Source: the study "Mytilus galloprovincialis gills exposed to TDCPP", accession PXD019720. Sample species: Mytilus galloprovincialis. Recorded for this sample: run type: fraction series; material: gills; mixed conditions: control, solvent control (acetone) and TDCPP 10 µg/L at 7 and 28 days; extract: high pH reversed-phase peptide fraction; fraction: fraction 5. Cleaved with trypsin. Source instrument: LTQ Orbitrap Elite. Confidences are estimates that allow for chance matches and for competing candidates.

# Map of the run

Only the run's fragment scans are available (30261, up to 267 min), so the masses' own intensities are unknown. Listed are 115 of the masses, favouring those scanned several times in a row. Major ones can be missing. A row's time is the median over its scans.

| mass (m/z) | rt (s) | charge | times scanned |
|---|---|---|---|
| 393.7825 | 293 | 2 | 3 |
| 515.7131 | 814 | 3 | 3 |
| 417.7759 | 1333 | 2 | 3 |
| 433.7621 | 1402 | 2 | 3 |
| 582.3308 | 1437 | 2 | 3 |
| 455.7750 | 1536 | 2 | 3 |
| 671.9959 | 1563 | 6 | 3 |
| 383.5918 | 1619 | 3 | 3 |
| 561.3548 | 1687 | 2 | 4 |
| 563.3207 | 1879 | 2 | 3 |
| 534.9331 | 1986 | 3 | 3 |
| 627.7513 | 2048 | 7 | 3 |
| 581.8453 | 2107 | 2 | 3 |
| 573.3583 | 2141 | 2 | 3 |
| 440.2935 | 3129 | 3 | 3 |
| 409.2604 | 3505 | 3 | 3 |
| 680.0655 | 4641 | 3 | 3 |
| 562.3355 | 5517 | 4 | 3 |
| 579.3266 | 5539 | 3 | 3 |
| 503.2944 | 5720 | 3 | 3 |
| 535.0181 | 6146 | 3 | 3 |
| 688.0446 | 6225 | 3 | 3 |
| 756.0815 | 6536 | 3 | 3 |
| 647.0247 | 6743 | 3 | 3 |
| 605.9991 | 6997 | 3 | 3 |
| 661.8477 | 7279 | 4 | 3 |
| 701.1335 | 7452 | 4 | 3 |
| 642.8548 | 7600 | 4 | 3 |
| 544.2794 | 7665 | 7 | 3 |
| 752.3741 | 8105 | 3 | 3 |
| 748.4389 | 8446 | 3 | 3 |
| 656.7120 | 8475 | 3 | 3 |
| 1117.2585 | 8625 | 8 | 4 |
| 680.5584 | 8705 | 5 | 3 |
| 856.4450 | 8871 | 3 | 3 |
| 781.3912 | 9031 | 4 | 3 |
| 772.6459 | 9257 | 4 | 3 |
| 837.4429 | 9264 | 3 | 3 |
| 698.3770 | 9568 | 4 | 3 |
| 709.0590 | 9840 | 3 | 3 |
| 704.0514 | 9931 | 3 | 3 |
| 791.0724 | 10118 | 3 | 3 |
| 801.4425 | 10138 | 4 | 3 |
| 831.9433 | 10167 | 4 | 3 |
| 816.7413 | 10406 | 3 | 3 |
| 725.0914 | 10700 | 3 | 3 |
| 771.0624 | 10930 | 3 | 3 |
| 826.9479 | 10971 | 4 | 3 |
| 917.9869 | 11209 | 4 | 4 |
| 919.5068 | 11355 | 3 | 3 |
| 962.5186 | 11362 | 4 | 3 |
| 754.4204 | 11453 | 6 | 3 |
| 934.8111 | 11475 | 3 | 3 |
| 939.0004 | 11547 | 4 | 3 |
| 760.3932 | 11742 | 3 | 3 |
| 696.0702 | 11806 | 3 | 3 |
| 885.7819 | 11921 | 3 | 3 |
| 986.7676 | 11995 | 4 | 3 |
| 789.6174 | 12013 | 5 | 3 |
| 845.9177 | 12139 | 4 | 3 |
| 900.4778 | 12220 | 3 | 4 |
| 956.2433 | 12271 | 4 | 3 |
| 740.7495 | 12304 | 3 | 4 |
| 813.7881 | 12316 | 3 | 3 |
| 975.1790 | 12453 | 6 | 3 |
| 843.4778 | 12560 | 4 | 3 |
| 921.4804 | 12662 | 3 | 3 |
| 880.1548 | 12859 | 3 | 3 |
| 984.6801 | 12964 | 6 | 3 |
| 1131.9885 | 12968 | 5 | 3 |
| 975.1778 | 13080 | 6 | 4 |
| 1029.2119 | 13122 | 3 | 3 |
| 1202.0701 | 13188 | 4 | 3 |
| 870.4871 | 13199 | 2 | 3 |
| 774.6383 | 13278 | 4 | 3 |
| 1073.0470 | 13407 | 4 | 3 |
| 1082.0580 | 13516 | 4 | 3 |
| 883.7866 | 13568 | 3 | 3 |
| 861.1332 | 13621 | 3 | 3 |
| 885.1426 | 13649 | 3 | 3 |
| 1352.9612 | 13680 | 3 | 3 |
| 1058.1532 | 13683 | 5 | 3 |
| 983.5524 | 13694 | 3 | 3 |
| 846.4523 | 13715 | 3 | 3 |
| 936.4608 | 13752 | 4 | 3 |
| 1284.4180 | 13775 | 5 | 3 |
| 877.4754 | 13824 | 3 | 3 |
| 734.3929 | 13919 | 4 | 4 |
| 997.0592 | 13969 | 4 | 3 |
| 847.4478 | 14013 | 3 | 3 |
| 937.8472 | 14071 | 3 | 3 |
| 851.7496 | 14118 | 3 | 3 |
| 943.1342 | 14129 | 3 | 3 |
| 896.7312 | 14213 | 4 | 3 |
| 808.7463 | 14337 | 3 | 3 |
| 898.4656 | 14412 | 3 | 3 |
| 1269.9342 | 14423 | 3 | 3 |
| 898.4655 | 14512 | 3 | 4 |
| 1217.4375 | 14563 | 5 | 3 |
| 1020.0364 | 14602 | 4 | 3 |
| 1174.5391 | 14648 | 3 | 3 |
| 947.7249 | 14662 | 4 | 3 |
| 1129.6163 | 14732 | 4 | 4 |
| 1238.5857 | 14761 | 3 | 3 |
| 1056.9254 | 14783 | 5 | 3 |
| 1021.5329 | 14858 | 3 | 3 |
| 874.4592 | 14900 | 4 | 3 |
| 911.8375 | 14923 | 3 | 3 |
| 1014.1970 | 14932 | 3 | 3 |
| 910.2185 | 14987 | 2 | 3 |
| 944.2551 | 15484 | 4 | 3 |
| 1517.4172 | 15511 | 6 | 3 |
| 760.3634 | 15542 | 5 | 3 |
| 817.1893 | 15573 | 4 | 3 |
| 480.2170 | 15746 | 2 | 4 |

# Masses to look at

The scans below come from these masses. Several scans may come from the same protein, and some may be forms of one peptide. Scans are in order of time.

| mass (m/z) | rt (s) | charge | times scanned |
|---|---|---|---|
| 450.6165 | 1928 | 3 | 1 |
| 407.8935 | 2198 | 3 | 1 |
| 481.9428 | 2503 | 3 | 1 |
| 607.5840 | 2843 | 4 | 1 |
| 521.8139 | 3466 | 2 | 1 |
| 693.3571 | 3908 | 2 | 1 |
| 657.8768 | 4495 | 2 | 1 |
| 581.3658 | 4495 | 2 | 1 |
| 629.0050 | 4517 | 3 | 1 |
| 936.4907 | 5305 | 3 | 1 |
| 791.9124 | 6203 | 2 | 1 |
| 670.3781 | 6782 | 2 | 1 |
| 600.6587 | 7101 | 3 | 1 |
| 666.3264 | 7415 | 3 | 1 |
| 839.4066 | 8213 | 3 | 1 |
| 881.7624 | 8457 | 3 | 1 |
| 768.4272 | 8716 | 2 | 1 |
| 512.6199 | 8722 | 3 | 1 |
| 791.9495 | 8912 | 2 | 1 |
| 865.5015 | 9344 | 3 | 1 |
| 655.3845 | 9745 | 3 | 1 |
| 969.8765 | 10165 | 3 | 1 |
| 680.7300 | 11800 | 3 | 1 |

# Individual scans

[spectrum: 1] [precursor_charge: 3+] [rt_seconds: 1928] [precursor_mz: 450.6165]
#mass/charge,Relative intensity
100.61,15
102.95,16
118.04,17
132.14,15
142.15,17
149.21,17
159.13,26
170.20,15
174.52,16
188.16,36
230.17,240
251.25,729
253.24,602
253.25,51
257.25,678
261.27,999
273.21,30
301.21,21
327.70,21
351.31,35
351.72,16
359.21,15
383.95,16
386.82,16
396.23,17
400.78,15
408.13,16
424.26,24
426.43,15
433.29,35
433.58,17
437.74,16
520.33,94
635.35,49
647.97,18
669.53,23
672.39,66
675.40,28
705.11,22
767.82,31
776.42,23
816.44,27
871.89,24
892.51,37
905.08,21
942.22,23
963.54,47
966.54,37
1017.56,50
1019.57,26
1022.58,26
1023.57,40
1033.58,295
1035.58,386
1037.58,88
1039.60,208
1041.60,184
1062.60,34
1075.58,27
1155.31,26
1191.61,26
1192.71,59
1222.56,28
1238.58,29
Best match: [+229.1629]-AGK[+229.1629]DSGK[+229.1629]
Match probability: 0.90
Could also be: none found
Labelled peaks: 230.17 [cleaved tag] | 273.21 [a_1] | 301.21 [b_1] | 433.29 [y_2] | 520.33 [y_3] | 635.35 [y_4]

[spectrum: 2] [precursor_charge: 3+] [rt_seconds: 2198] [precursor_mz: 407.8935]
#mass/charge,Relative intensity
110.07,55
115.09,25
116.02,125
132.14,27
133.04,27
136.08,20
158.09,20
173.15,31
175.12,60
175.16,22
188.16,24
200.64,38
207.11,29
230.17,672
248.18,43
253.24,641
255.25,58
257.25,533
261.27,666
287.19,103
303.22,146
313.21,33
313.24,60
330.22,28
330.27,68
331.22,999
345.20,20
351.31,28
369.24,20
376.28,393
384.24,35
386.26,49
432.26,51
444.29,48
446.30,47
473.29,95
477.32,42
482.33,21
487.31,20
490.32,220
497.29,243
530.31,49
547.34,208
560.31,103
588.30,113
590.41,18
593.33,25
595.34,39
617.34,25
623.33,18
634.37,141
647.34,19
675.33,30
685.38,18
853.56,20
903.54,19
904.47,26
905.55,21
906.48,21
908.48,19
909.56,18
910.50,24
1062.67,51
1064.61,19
Best match: [+229.1629]-TPC[+57.0215]SGNK[+229.1629]
Match probability: 0.99
Could also be: none found
Labelled peaks: 133.04 [immonium C(cam)] | 230.17 [cleaved tag] | 303.22 [a_1] | 331.22 [b_1] | 376.28 [y_1] | 473.29 [y_2-NH3] | 490.32 [y_2] | 530.31 [y_3-NH3] | 547.34 [y_3] | 560.31 [a_3] | 588.30 [b_3] | 617.34 [y_4-NH3] | 634.37 [y_4] | 647.34 [a_4] | 675.33 [b_4]

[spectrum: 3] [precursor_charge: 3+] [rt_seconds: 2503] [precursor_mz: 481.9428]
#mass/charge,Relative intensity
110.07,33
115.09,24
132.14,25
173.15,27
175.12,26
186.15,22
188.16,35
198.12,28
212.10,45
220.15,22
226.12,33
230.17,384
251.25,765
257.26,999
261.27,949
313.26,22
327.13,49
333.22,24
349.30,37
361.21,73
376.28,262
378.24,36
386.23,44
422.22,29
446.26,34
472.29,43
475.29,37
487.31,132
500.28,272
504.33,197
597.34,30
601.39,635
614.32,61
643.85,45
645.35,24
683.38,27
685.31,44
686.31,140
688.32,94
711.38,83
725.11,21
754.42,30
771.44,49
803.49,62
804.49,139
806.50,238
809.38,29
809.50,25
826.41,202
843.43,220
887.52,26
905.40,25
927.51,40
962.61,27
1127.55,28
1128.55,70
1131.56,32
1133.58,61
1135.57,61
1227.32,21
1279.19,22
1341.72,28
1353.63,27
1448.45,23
Best match: [+229.1629]-MRPNDPQK[+229.1629]
Match probability: 0.99
Could also be: none found
Labelled peaks: 230.17 [cleaved tag] | 327.13 [internal-PND] | 333.22 [a_1] | 361.21 [b_1] | 376.28 [y_1] | 422.22 [b_5++] | 487.31 [y_2-NH3] | 500.28 [b_2-NH3] | 504.33 [y_2] | 597.34 [b_3-NH3] | 601.39 [y_3] | 711.38 [b_4-NH3] | 826.41 [b_5-NH3] | 843.43 [b_5] | 927.51 [y_6]

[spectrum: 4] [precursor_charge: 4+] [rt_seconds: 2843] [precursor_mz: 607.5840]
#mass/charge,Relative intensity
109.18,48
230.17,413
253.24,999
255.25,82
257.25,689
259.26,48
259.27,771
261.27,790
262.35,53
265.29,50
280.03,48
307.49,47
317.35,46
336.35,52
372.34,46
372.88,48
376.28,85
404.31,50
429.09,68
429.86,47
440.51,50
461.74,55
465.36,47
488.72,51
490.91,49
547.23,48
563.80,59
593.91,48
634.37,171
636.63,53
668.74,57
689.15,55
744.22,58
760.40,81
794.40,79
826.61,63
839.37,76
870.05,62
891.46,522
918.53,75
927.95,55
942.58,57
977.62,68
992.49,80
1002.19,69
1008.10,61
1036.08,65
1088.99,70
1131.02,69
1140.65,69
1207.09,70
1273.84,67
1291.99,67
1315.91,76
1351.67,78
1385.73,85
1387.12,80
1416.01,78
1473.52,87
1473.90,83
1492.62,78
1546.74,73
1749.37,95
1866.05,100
Best match: [+229.1629]-K[+229.1629]ESDC[+57.0215]K[+229.1629]TPC[+57.0215]SGNK[+229.1629]
Match probability: 0.90
Could also be: none found
Labelled peaks: 230.17 [cleaved tag] | 376.28 [y_1] | 634.37 [y_4] | 794.40 [y_5] | 891.46 [y_6] | 918.53 [b_4] | 992.49 [y_7]

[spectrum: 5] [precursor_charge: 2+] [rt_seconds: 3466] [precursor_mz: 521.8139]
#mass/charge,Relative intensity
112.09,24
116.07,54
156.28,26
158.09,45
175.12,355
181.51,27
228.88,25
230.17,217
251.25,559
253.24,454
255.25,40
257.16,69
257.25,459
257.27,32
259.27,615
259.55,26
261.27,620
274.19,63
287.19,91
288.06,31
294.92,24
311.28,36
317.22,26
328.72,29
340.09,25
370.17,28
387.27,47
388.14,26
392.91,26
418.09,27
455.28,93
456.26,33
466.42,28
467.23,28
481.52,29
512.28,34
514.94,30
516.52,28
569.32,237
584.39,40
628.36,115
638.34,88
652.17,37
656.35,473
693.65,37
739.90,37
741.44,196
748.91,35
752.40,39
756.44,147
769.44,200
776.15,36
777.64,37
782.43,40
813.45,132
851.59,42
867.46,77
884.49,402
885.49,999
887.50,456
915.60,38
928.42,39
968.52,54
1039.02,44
Best match: [+229.1629]-GPANSLVR
Match probability: 0.99
Could also be: none found
Labelled peaks: 112.09 [immonium R-NH3] | 158.09 [y_1-NH3] | 175.12 [y_1] | 230.17 [cleaved tag] | 257.16 [y_2-NH3] | 274.19 [y_2] | 287.19 [b_1] | 370.17 [internal-PANS] | 387.27 [y_3] | 455.28 [b_3] | 569.32 [b_4] | 628.36 [a_5] | 638.34 [b_5-H2O] | 656.35 [b_5] | 741.44 [a_6] | 756.44 [y_7] | 769.44 [b_6]

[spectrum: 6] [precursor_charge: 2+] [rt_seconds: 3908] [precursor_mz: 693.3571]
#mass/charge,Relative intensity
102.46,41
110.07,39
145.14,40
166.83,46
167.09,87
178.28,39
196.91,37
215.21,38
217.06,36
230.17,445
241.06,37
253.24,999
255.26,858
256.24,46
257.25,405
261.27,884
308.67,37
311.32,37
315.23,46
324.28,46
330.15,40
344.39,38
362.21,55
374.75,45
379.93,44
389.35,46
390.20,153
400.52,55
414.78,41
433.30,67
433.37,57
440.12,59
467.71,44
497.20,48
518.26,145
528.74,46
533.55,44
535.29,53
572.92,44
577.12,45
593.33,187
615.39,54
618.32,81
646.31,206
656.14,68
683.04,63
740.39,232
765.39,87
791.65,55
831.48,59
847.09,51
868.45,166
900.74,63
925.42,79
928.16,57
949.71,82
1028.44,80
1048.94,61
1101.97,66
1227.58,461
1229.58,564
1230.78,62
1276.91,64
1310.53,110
Best match: [+229.1629]-C[+57.0215]QQFC[+57.0215]GK[+229.1629]
Match probability: 0.98
Could also be: none found
Labelled peaks: 230.17 [cleaved tag] | 362.21 [a_1] | 390.20 [b_1] | 433.30 [y_2] | 518.26 [b_2] | 593.33 [y_3] | 618.32 [a_3] | 646.31 [b_3] | 740.39 [y_4] | 868.45 [y_5]

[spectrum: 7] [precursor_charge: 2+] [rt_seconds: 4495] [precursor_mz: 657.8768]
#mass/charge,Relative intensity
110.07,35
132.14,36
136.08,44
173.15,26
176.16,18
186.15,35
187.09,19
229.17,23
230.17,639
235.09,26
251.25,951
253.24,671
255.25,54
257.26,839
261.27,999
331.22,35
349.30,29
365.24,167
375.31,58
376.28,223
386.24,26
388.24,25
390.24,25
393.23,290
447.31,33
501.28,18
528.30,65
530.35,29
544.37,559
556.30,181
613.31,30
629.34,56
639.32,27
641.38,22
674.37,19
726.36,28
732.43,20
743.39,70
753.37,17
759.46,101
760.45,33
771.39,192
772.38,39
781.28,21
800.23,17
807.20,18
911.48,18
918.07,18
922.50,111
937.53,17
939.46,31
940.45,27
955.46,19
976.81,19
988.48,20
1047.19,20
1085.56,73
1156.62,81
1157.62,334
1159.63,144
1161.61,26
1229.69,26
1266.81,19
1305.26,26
Best match: [+229.1629]-YYTNPAK[+229.1629]
Match probability: 0.98
Could also be: none found
Labelled peaks: 136.08 [immonium Y] | 230.17 [cleaved tag] | 365.24 [a_1] | 376.28 [y_1] | 393.23 [b_1] | 447.31 [y_2] | 528.30 [a_2] | 544.37 [y_3] | 556.30 [b_2] | 629.34 [a_3] | 641.38 [y_4-NH3] | 743.39 [a_4] | 759.46 [y_5] | 771.39 [b_4]

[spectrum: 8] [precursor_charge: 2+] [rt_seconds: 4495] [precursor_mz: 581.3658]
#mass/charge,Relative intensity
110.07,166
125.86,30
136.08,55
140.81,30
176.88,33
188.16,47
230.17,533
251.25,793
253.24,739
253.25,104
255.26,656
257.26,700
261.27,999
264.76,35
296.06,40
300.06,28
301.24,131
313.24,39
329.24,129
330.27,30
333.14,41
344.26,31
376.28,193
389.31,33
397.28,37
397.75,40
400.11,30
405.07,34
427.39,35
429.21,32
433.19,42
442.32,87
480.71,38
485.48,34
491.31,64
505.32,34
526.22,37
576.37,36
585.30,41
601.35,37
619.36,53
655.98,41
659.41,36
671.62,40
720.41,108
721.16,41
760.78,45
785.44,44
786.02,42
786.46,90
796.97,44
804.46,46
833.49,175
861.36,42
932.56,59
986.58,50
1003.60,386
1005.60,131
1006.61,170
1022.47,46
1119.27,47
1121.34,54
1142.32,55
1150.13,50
Best match: unassigned

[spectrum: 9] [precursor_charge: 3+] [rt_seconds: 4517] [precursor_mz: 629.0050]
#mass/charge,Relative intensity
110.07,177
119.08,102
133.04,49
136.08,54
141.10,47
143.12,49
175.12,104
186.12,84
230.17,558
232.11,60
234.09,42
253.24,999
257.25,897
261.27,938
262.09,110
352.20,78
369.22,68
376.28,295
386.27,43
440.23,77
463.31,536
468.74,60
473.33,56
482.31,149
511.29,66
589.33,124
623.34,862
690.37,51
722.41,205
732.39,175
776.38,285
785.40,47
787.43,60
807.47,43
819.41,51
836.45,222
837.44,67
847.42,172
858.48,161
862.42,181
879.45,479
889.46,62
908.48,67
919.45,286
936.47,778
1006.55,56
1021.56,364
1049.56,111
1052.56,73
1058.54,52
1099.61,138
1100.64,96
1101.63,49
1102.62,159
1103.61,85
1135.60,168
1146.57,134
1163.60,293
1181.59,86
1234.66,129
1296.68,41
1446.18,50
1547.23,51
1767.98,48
Best match: [+229.1629]-RGYTGDGINVC[+57.0215]SK[+229.1629]
Match probability: 0.99
Could also be: none found
Labelled peaks: 133.04 [immonium C(cam)] | 136.08 [immonium Y] | 230.17 [cleaved tag] | 376.28 [y_1] | 386.27 [b_1] | 440.23 [b_6++] | 463.31 [y_2] | 468.74 [b_7++] | 589.33 [b_3-NH3] | 623.34 [y_3] | 690.37 [b_4-NH3] | 722.41 [y_4] | 836.45 [y_5] | 862.42 [b_6-NH3] | 879.45 [b_6] | 908.48 [a_7] | 919.45 [b_7-NH3] | 936.47 [b_7] | 1006.55 [y_7] | 1021.56 [a_8] | 1049.56 [b_8] | 1135.60 [a_9] | 1146.57 [b_9-NH3] | 1163.60 [b_9]

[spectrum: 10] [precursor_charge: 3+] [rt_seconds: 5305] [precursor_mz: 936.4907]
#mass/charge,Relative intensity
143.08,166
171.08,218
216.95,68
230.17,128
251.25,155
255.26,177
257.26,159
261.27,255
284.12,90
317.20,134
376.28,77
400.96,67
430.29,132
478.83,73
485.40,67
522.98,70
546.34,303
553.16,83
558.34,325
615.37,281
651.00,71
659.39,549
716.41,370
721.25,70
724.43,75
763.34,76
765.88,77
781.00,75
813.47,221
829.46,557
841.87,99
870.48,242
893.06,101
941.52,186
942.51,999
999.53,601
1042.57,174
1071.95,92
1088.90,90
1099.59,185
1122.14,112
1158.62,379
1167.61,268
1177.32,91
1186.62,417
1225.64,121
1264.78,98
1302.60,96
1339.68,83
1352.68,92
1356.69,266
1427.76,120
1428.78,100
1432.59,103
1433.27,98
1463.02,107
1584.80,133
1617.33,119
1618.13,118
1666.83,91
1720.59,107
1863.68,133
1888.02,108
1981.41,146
Best match: [+229.1629]-SIQGPTGATGSP[+15.9949]GVQGPAGP[+15.9949]P[+15.9949]GP[+15.9949]P[+15.9949]GK[+229.1629]
Match probability: 0.75
Could also be: none found
Labelled peaks: 143.08 [internal-P[+15.9949]G-CO] | 171.08 [internal-P[+15.9949]G] | 230.17 [cleaved tag] | 284.12 [internal-GP[+15.9949]P[+15.9949]] | 317.20 [b_1] | 376.28 [y_1] | 430.29 [b_2] | 546.34 [y_3] | 558.34 [b_3] | 615.37 [b_4] | 659.39 [y_4] | 716.41 [y_5] | 813.47 [b_6] | 829.46 [y_6] | 870.48 [b_7] | 941.52 [b_8] | 942.51 [y_7] | 999.53 [y_8] | 1042.57 [b_9] | 1099.59 [b_10] | 1158.62 [a_11] | 1167.61 [y_10] | 1186.62 [b_11] | 1339.68 [b_13-NH3] | 1352.68 [y_12] | 1356.69 [b_13]

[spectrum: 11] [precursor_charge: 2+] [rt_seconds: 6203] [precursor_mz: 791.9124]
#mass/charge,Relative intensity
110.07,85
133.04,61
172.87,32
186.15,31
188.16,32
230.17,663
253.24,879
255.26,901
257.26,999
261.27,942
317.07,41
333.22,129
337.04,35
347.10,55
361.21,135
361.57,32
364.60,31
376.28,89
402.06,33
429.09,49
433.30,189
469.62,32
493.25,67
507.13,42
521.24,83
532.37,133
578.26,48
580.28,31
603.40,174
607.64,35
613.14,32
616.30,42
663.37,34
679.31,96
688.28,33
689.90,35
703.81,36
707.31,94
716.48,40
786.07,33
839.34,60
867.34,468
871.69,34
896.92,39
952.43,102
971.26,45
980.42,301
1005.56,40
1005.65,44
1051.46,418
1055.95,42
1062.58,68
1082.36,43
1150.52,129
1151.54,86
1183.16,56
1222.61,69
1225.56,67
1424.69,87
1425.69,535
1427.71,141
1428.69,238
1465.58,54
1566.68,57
Best match: [+229.1629]-MC[+57.0215]GEC[+57.0215]IAVGK[+229.1629]
Match probability: 0.99
Could also be: none found
Labelled peaks: 133.04 [immonium C(cam)] | 230.17 [cleaved tag] | 333.22 [a_1] | 347.10 [internal-C[+57.0215]GE] | 361.21 [b_1] | 376.28 [y_1] | 433.30 [y_2] | 493.25 [a_2] | 507.13 [internal-C[+57.0215]GEC[+57.0215]] | 521.24 [b_2] | 532.37 [y_3] | 578.26 [b_3] | 603.40 [y_4] | 679.31 [a_4] | 707.31 [b_4] | 716.48 [y_5] | 839.34 [a_5] | 867.34 [b_5] | 952.43 [a_6] | 980.42 [b_6] | 1005.56 [y_7] | 1051.46 [b_7] | 1062.58 [y_8] | 1150.52 [b_8] | 1222.61 [y_9]

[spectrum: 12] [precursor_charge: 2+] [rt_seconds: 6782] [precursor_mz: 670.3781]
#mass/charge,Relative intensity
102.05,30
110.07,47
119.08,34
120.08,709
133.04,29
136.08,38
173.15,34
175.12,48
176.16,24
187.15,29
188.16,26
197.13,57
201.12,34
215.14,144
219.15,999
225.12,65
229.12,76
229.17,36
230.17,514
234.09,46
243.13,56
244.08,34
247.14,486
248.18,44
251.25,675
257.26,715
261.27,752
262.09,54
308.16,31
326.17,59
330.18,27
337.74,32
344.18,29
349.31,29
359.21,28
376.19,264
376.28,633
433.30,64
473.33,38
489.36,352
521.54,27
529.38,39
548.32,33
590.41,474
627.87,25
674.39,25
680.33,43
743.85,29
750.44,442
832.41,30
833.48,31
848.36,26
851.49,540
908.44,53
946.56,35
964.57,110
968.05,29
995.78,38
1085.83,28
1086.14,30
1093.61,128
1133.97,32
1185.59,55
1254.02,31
Best match: FVELTC[+57.0215]TIK[+229.1629]
Match probability: 0.99
Could also be: none found
Labelled peaks: 102.05 [immonium E] | 120.08 [immonium F] | 133.04 [immonium C(cam)] | 187.15 [internal-LT-CO] | 197.13 [internal-LT-H2O] | 201.12 [internal-VE-CO] | 215.14 [internal-LT] | 219.15 [a_2] | 225.12 [internal-EL-H2O] | 229.12 [internal-VE] | 230.17 [cleaved tag] | 234.09 [internal-TC[+57.0215]-CO] | 243.13 [internal-EL] | 244.08 [internal-TC[+57.0215]-H2O] | 247.14 [b_2] | 262.09 [internal-TC[+57.0215]] | 326.17 [internal-ELT-H2O] | 344.18 [internal-ELT] | 376.19 [b_3] | 376.28 [y_1] | 489.36 [y_2] | 590.41 [y_3] | 750.44 [y_4] | 833.48 [y_5-H2O] | 851.49 [y_5] | 946.56 [y_6-H2O] | 964.57 [y_6] | 1093.61 [y_7]

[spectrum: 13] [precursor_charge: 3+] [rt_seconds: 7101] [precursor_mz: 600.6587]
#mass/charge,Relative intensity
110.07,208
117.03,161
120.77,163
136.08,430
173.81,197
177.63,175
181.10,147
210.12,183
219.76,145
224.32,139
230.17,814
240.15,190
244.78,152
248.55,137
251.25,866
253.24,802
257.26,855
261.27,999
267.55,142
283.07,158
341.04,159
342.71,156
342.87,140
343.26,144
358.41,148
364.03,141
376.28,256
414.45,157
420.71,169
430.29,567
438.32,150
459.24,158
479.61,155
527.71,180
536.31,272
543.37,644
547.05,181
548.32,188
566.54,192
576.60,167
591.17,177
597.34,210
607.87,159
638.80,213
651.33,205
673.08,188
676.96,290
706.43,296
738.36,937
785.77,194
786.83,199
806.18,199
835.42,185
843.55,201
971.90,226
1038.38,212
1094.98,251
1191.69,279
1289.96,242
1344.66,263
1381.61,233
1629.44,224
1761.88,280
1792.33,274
Best match: [+229.1629]-ISIYTGTPSDC[+57.0215]K[+229.1629]
Match probability: 0.99
Could also be: none found
Labelled peaks: 136.08 [immonium Y] | 230.17 [cleaved tag] | 343.26 [b_1] | 376.28 [y_1] | 430.29 [b_2] | 536.31 [y_2] | 543.37 [b_3] | 651.33 [y_3] | 706.43 [b_4] | 738.36 [y_4] | 835.42 [y_5]

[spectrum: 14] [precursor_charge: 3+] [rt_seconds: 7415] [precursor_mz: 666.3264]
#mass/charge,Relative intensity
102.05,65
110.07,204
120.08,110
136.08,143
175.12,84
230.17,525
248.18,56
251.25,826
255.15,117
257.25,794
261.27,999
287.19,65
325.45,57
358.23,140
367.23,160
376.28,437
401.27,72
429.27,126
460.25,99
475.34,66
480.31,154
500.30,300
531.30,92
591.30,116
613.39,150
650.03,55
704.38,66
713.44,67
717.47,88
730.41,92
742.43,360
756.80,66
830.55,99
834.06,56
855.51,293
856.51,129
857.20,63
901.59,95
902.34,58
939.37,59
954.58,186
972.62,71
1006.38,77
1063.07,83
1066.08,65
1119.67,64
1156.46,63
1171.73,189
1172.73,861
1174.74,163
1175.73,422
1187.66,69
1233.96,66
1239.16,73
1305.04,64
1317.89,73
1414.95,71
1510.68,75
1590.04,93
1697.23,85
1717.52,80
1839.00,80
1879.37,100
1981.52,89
Best match: [+229.1629]-HIYSFDGEDIMTSPR
Match probability: 0.90
Could also be: none found
Labelled peaks: 102.05 [immonium E] | 110.07 [immonium H] | 120.08 [immonium F] | 136.08 [immonium Y] | 175.12 [y_1] | 230.17 [cleaved tag] | 255.15 [y_2-NH3] | 367.23 [b_1] | 460.25 [y_4] | 480.31 [b_2] | 591.30 [y_5] | 704.38 [y_6] | 730.41 [b_4]
Probably mixed in: [+229.1629]-GAAALELVK[+229.1629] (2+), giving 358.23 [b_2] | 376.28 [y_1] | 429.27 [b_3] | 475.34 [y_2] | 500.30 [b_4] | 613.39 [b_5] | 717.47 [y_4] | 742.43 [b_6] | 830.55 [y_5] | 855.51 [b_7] | 901.59 [y_6] | 954.58 [b_8]

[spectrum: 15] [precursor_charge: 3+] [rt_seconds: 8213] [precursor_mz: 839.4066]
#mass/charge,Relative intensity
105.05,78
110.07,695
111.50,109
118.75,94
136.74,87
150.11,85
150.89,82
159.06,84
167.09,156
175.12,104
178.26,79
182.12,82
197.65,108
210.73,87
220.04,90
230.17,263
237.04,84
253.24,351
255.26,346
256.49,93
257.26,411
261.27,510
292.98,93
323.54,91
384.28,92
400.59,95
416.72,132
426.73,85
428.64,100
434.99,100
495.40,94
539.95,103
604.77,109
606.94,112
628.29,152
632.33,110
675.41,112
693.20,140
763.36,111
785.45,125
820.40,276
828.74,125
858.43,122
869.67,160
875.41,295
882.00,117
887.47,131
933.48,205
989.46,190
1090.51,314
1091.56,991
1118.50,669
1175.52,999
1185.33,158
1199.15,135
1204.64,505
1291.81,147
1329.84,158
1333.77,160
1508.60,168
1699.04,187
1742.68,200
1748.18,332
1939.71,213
Best match: [+229.1629]-WTDQDGGEGHLGTIQEISGMR
Match probability: 0.99
Could also be: none found
Labelled peaks: 110.07 [immonium H] | 175.12 [y_1] | 230.17 [cleaved tag] | 632.33 [b_3] | 820.40 [y_7] | 875.41 [b_5] | 933.48 [y_8] | 989.46 [b_7] | 1090.51 [a_8] | 1091.56 [y_10] | 1118.50 [b_8] | 1175.52 [b_9] | 1204.64 [y_11]

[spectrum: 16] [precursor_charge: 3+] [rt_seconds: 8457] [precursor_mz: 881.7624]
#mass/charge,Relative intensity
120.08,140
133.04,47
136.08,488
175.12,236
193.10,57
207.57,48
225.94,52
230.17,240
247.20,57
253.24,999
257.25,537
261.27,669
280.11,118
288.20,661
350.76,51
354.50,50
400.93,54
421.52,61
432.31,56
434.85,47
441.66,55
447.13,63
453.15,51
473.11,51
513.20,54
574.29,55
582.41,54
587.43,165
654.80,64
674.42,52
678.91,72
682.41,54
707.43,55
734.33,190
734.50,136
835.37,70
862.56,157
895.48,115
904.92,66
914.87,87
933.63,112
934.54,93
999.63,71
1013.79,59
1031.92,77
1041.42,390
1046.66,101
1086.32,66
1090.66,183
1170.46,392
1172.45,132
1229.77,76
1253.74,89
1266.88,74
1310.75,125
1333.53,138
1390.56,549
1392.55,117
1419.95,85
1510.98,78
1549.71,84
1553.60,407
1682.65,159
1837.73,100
Best match: [+229.1629]-K[+229.1629]FAGVEYGYEC[+57.0215]FC[+57.0215]GNDLR
Match probability: 0.99
Could also be: none found
Labelled peaks: 120.08 [immonium F] | 133.04 [immonium C(cam)] | 136.08 [immonium Y] | 175.12 [y_1] | 230.17 [cleaved tag] | 288.20 [y_2] | 447.13 [internal-C[+57.0215]GND] | 513.20 [internal-EYGY] | 574.29 [y_5] | 587.43 [b_1] | 734.33 [y_6] | 734.50 [b_2] | 862.56 [b_4] | 1041.42 [y_8] | 1090.66 [b_6] | 1170.46 [y_9] | 1253.74 [b_7] | 1310.75 [b_8] | 1333.53 [y_10] | 1390.56 [y_11] | 1553.60 [y_12] | 1682.65 [y_13]

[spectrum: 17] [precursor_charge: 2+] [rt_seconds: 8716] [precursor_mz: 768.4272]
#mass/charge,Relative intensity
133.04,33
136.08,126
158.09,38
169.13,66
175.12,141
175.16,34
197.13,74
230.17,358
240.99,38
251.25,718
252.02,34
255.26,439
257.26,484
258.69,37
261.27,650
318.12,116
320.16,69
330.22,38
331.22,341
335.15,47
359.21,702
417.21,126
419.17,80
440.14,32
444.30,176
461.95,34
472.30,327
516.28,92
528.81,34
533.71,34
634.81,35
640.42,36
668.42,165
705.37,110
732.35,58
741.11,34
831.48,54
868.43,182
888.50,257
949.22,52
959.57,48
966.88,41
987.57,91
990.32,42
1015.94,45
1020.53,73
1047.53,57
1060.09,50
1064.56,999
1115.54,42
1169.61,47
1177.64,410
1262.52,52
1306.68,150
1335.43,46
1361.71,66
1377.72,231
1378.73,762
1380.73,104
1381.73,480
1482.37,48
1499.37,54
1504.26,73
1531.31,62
Best match: [+229.1629]-EIPVYGVLTC[+57.0215]R
Match probability: 0.99
Could also be: none found
Labelled peaks: 133.04 [immonium C(cam)] | 136.08 [immonium Y] | 158.09 [y_1-NH3] | 169.13 [internal-PV-CO] | 175.12 [y_1] | 197.13 [internal-PV] | 230.17 [cleaved tag] | 318.12 [y_2-NH3] | 320.16 [internal-VYG] | 331.22 [a_1] | 335.15 [y_2] | 359.21 [b_1] | 417.21 [internal-PVYG] | 419.17 [y_3-NH3] | 444.30 [a_2] | 472.30 [b_2] | 516.28 [internal-PVYGV] | 640.42 [a_4] | 668.42 [b_4] | 705.37 [y_6] | 831.48 [b_5] | 868.43 [y_7] | 888.50 [b_6] | 959.57 [a_7] | 987.57 [b_7] | 1047.53 [y_9-NH3] | 1064.56 [y_9] | 1177.64 [y_10]

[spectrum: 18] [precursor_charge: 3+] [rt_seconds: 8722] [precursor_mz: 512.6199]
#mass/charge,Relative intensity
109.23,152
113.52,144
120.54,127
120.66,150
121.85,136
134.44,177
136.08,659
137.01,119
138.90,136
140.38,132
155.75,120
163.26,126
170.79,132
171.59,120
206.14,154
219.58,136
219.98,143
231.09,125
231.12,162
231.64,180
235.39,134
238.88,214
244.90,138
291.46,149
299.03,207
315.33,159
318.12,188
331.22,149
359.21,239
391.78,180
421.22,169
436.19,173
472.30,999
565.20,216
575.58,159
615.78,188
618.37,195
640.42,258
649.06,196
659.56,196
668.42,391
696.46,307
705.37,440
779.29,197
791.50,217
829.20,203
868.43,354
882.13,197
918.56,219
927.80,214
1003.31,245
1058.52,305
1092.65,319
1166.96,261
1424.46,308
The same neutral mass as scan 17, at another charge and at about the same time. The peaks in common include scan 17's b_1, b_2, b_4, y_6 and y_7.
Best match: [+229.1629]-EIPVYGVLTC[+57.0215]R
Match probability: 0.99
Could also be: none found
Labelled peaks: 136.08 [immonium Y] | 318.12 [y_2-NH3] | 331.22 [a_1] | 359.21 [b_1] | 436.19 [y_3] | 472.30 [b_2] | 640.42 [a_4] | 668.42 [b_4] | 705.37 [y_6] | 868.43 [y_7]

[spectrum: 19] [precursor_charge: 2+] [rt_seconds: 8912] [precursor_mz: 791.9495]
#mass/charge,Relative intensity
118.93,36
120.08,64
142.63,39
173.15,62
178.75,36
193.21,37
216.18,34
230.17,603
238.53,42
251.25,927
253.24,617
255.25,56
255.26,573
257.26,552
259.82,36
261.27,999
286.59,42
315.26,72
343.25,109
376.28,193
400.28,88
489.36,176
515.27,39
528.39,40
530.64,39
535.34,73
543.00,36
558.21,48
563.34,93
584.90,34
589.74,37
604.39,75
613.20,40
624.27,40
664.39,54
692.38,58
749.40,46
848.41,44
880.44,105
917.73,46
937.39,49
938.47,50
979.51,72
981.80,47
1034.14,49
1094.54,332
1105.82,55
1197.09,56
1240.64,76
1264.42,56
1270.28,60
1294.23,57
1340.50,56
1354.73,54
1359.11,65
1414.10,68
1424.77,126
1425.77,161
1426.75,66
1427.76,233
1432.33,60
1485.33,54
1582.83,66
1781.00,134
Best match: [+229.1629]-LGYEGMVDLK[+229.1629]
Match probability: 0.99
Could also be: none found
Labelled peaks: 230.17 [cleaved tag] | 315.26 [a_1] | 343.25 [b_1] | 376.28 [y_1] | 400.28 [b_2] | 489.36 [y_2] | 535.34 [a_3] | 563.34 [b_3] | 604.39 [y_3] | 664.39 [a_4] | 692.38 [b_4] | 749.40 [b_5] | 880.44 [b_6] | 979.51 [b_7] | 1094.54 [b_8] | 1240.64 [y_9]

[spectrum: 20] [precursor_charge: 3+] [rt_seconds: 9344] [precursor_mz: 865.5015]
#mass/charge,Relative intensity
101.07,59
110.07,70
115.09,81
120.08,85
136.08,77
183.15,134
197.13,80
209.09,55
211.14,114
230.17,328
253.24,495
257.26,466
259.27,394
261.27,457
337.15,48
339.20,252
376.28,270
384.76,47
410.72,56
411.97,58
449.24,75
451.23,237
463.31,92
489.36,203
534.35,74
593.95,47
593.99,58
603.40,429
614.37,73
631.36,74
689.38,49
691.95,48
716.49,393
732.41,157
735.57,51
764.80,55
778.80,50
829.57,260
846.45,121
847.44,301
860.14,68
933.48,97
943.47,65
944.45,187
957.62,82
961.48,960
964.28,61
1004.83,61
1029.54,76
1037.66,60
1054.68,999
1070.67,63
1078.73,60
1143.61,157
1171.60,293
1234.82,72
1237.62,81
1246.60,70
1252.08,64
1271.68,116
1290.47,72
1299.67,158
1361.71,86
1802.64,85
Best match: DGTK[+229.1629]TDNPIQLQPQLINLK[+229.1629]
Match probability: 0.99
Could also be: none found
Labelled peaks: 101.07 [immonium Q] | 183.15 [internal-PI-CO] | 211.14 [internal-PI] | 230.17 [cleaved tag] | 339.20 [internal-PIQ] | 376.28 [y_1] | 489.36 [y_2] | 603.40 [y_3] | 631.36 [b_4] | 716.49 [y_4] | 732.41 [b_5] | 829.57 [y_5] | 847.44 [b_6] | 933.48 [a_7] | 943.47 [b_7-H2O] | 944.45 [b_7-NH3] | 957.62 [y_6] | 961.48 [b_7] | 1037.66 [y_7-NH3] | 1054.68 [y_7] | 1171.60 [b_9] | 1271.68 [a_10] | 1299.67 [b_10]

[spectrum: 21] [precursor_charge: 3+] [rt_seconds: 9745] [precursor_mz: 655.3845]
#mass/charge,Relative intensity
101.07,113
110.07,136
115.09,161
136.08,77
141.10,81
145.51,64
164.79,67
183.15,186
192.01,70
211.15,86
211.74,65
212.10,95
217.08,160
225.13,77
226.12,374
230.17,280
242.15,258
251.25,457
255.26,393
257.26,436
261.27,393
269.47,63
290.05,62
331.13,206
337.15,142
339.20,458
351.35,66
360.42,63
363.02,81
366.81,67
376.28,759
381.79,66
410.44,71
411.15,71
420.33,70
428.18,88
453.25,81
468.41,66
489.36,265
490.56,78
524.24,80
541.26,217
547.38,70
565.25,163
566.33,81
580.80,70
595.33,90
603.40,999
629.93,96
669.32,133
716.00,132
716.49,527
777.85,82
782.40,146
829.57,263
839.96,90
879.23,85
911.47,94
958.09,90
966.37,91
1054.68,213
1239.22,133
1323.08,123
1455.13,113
Relative to scan 20, this peptide measures about 630.35 Da lighter. Shared peaks include scan 20's y_1, y_2, y_3, y_4, y_5 and y_7. Moved by the same mass: that scan's b_6 to 217.08 (b_2 here), b_7 to 331.13 (b_3 here), b_9 to 541.26 (b_5 here), b_10 to 669.32 (b_6 here).
Best match: TDNPIQLQPQLINLK[+229.1629]
Match probability: 0.99
Could also be: none found
Labelled peaks: 101.07 [immonium Q] | 217.08 [b_2] | 230.17 [cleaved tag] | 331.13 [b_3] | 339.20 [internal-PIQ] | 376.28 [y_1] | 411.15 [b_4-NH3] | 428.18 [b_4] | 489.36 [y_2] | 524.24 [b_5-NH3] | 541.26 [b_5] | 603.40 [y_3] | 669.32 [b_6] | 716.49 [y_4] | 782.40 [b_7] | 829.57 [y_5] | 1054.68 [y_7]

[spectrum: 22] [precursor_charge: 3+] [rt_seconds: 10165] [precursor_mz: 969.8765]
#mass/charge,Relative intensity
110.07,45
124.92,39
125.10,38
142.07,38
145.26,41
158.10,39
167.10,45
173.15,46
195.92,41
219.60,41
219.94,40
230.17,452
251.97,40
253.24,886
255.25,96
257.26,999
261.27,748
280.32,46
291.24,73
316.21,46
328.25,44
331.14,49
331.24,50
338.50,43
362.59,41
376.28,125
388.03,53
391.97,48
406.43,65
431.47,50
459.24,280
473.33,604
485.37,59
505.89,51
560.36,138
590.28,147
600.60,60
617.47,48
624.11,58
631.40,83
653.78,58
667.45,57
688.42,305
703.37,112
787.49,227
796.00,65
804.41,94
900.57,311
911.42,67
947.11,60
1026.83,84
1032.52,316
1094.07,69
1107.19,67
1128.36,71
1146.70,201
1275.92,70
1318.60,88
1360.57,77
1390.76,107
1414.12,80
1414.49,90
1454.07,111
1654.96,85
Best match: [+229.1629]-NDMLTLDK[+229.1629]QEDFVLVGASPK[+229.1629]
Match probability: 0.99
Could also be: none found
Labelled peaks: 230.17 [cleaved tag] | 316.21 [y_4++] | 376.28 [y_1] | 459.24 [b_2] | 473.33 [y_2] | 560.36 [y_3] | 590.28 [b_3] | 631.40 [y_4] | 688.42 [y_5] | 703.37 [b_4] | 787.49 [y_6] | 804.41 [b_5] | 900.57 [y_7] | 1032.52 [b_7] | 1146.70 [y_9]

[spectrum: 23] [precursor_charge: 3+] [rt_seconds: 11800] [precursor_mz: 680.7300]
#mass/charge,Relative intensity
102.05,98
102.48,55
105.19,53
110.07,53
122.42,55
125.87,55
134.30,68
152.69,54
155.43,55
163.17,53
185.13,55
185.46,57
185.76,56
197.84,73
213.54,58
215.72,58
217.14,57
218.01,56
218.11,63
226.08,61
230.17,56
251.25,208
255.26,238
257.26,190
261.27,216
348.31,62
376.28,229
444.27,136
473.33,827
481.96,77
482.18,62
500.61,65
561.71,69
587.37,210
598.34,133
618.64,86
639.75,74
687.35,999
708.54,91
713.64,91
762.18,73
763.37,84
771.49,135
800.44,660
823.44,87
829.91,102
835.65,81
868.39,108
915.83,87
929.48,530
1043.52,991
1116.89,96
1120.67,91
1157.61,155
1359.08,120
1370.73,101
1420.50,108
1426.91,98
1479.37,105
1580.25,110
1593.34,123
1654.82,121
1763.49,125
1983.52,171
Best match: unassigned

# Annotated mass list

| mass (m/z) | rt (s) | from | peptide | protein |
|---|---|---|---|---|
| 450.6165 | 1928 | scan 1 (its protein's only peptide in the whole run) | [+229.1629]-AGK[+229.1629]DSGK[+229.1629] | Histone H2A (A0A1L6KTI3) (rests on one peptide) |
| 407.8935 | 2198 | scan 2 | [+229.1629]-TPC[+57.0215]SGNK[+229.1629] | Uncharacterized protein (A0A8B6CIF8) |
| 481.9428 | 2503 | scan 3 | [+229.1629]-MRPNDPQK[+229.1629] | Integrin beta (A0A8B6DS00) |
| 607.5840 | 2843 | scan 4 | [+229.1629]-K[+229.1629]ESDC[+57.0215]K[+229.1629]TPC[+57.0215]SGNK[+229.1629] | Uncharacterized protein (A0A8B6CIF8) |
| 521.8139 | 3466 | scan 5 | [+229.1629]-GPANSLVR | Metalloendopeptidase (A0A8B6E910) |
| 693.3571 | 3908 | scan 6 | [+229.1629]-C[+57.0215]QQFC[+57.0215]GK[+229.1629] | a variant or close relative of Uncharacterized protein (A0A8B6CIF8) |
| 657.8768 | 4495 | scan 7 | [+229.1629]-YYTNPAK[+229.1629] | Collagen, type XVIII, alpha (A0A8B6F7Q1) |
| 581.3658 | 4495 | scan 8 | not assigned | - |
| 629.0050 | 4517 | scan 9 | [+229.1629]-RGYTGDGINVC[+57.0215]SK[+229.1629] | Uncharacterized protein (A0A8B6CIF8) |
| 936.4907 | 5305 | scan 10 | [+229.1629]-SIQGPTGATGSP[+15.9949]GVQGPAGP[+15.9949]P[+15.9949]GP[+15.9949]P[+15.9949]GK[+229.1629] (uncertain) | Collagen, type XVIII, alpha (A0A8B6F7Q1), if the peptide is right |
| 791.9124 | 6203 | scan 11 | [+229.1629]-MC[+57.0215]GEC[+57.0215]IAVGK[+229.1629] | Integrin beta (A0A8B6DS00) |
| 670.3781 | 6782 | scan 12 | FVELTC[+57.0215]TIK[+229.1629] | CD80-like immunoglobulin C2-set domain-containing protein (A0A8B6GVE1) |
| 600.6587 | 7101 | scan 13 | [+229.1629]-ISIYTGTPSDC[+57.0215]K[+229.1629] | Uncharacterized protein (A0A8B6CIF8) |
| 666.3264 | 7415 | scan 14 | [+229.1629]-HIYSFDGEDIMTSPR | Collagen, type XVIII, alpha (A0A8B6F7Q1) |
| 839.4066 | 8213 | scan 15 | [+229.1629]-WTDQDGGEGHLGTIQEISGMR | RING-type E3 ubiquitin transferase (A0A8B6CCB1) |
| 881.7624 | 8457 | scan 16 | [+229.1629]-K[+229.1629]FAGVEYGYEC[+57.0215]FC[+57.0215]GNDLR | a variant or close relative of Uncharacterized protein (A0A8B6CIF8) |
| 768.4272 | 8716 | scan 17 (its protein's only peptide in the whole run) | [+229.1629]-EIPVYGVLTC[+57.0215]R | Uncharacterized protein (A0A8B6HHB1) (rests on one peptide) |
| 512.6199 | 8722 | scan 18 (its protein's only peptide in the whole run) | [+229.1629]-EIPVYGVLTC[+57.0215]R | Uncharacterized protein (A0A8B6HHB1) (rests on one peptide) |
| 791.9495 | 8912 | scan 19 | [+229.1629]-LGYEGMVDLK[+229.1629] | RING-type E3 ubiquitin transferase (A0A8B6CCB1) |
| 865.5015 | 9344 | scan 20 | DGTK[+229.1629]TDNPIQLQPQLINLK[+229.1629] | Integrin beta (A0A8B6DS00) |
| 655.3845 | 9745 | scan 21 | TDNPIQLQPQLINLK[+229.1629] | Integrin beta (A0A8B6DS00) |
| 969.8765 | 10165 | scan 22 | [+229.1629]-NDMLTLDK[+229.1629]QEDFVLVGASPK[+229.1629] | CD80-like immunoglobulin C2-set domain-containing protein (A0A8B6GVE1) |
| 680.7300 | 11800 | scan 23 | not assigned | - |

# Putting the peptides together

- Scans 2, 4, 6, 9, 13 and 16: 6 peptides of Uncharacterized protein (MGAL_10B067132, A0A8B6CIF8) or of its close relatives.
- Scans 3, 11, 20 and 21: 4 peptides of Integrin beta (MGAL_10B081460, A0A8B6DS00). These scans cover residues 39-48 and 97-123 of its 503 residues.
- Scans 7 and 14: 2 peptides of Collagen, type XVIII, alpha (MGAL_10B039461, A0A8B6F7Q1). These scans cover residues 350-356 and 1416-1430 of its 1499 residues. Scan 10 may belong here too.
- Scans 12 and 22: 2 peptides of CD80-like immunoglobulin C2-set domain-containing protein (MGAL_10B046992, A0A8B6GVE1). These scans cover residues 21-40 and 273-281 of its 387 residues.
- Scans 15 and 19: 2 peptides of RING-type E3 ubiquitin transferase (MGAL_10B063918, A0A8B6CCB1). These scans cover residues 465-485 and 660-669 of its 1340 residues.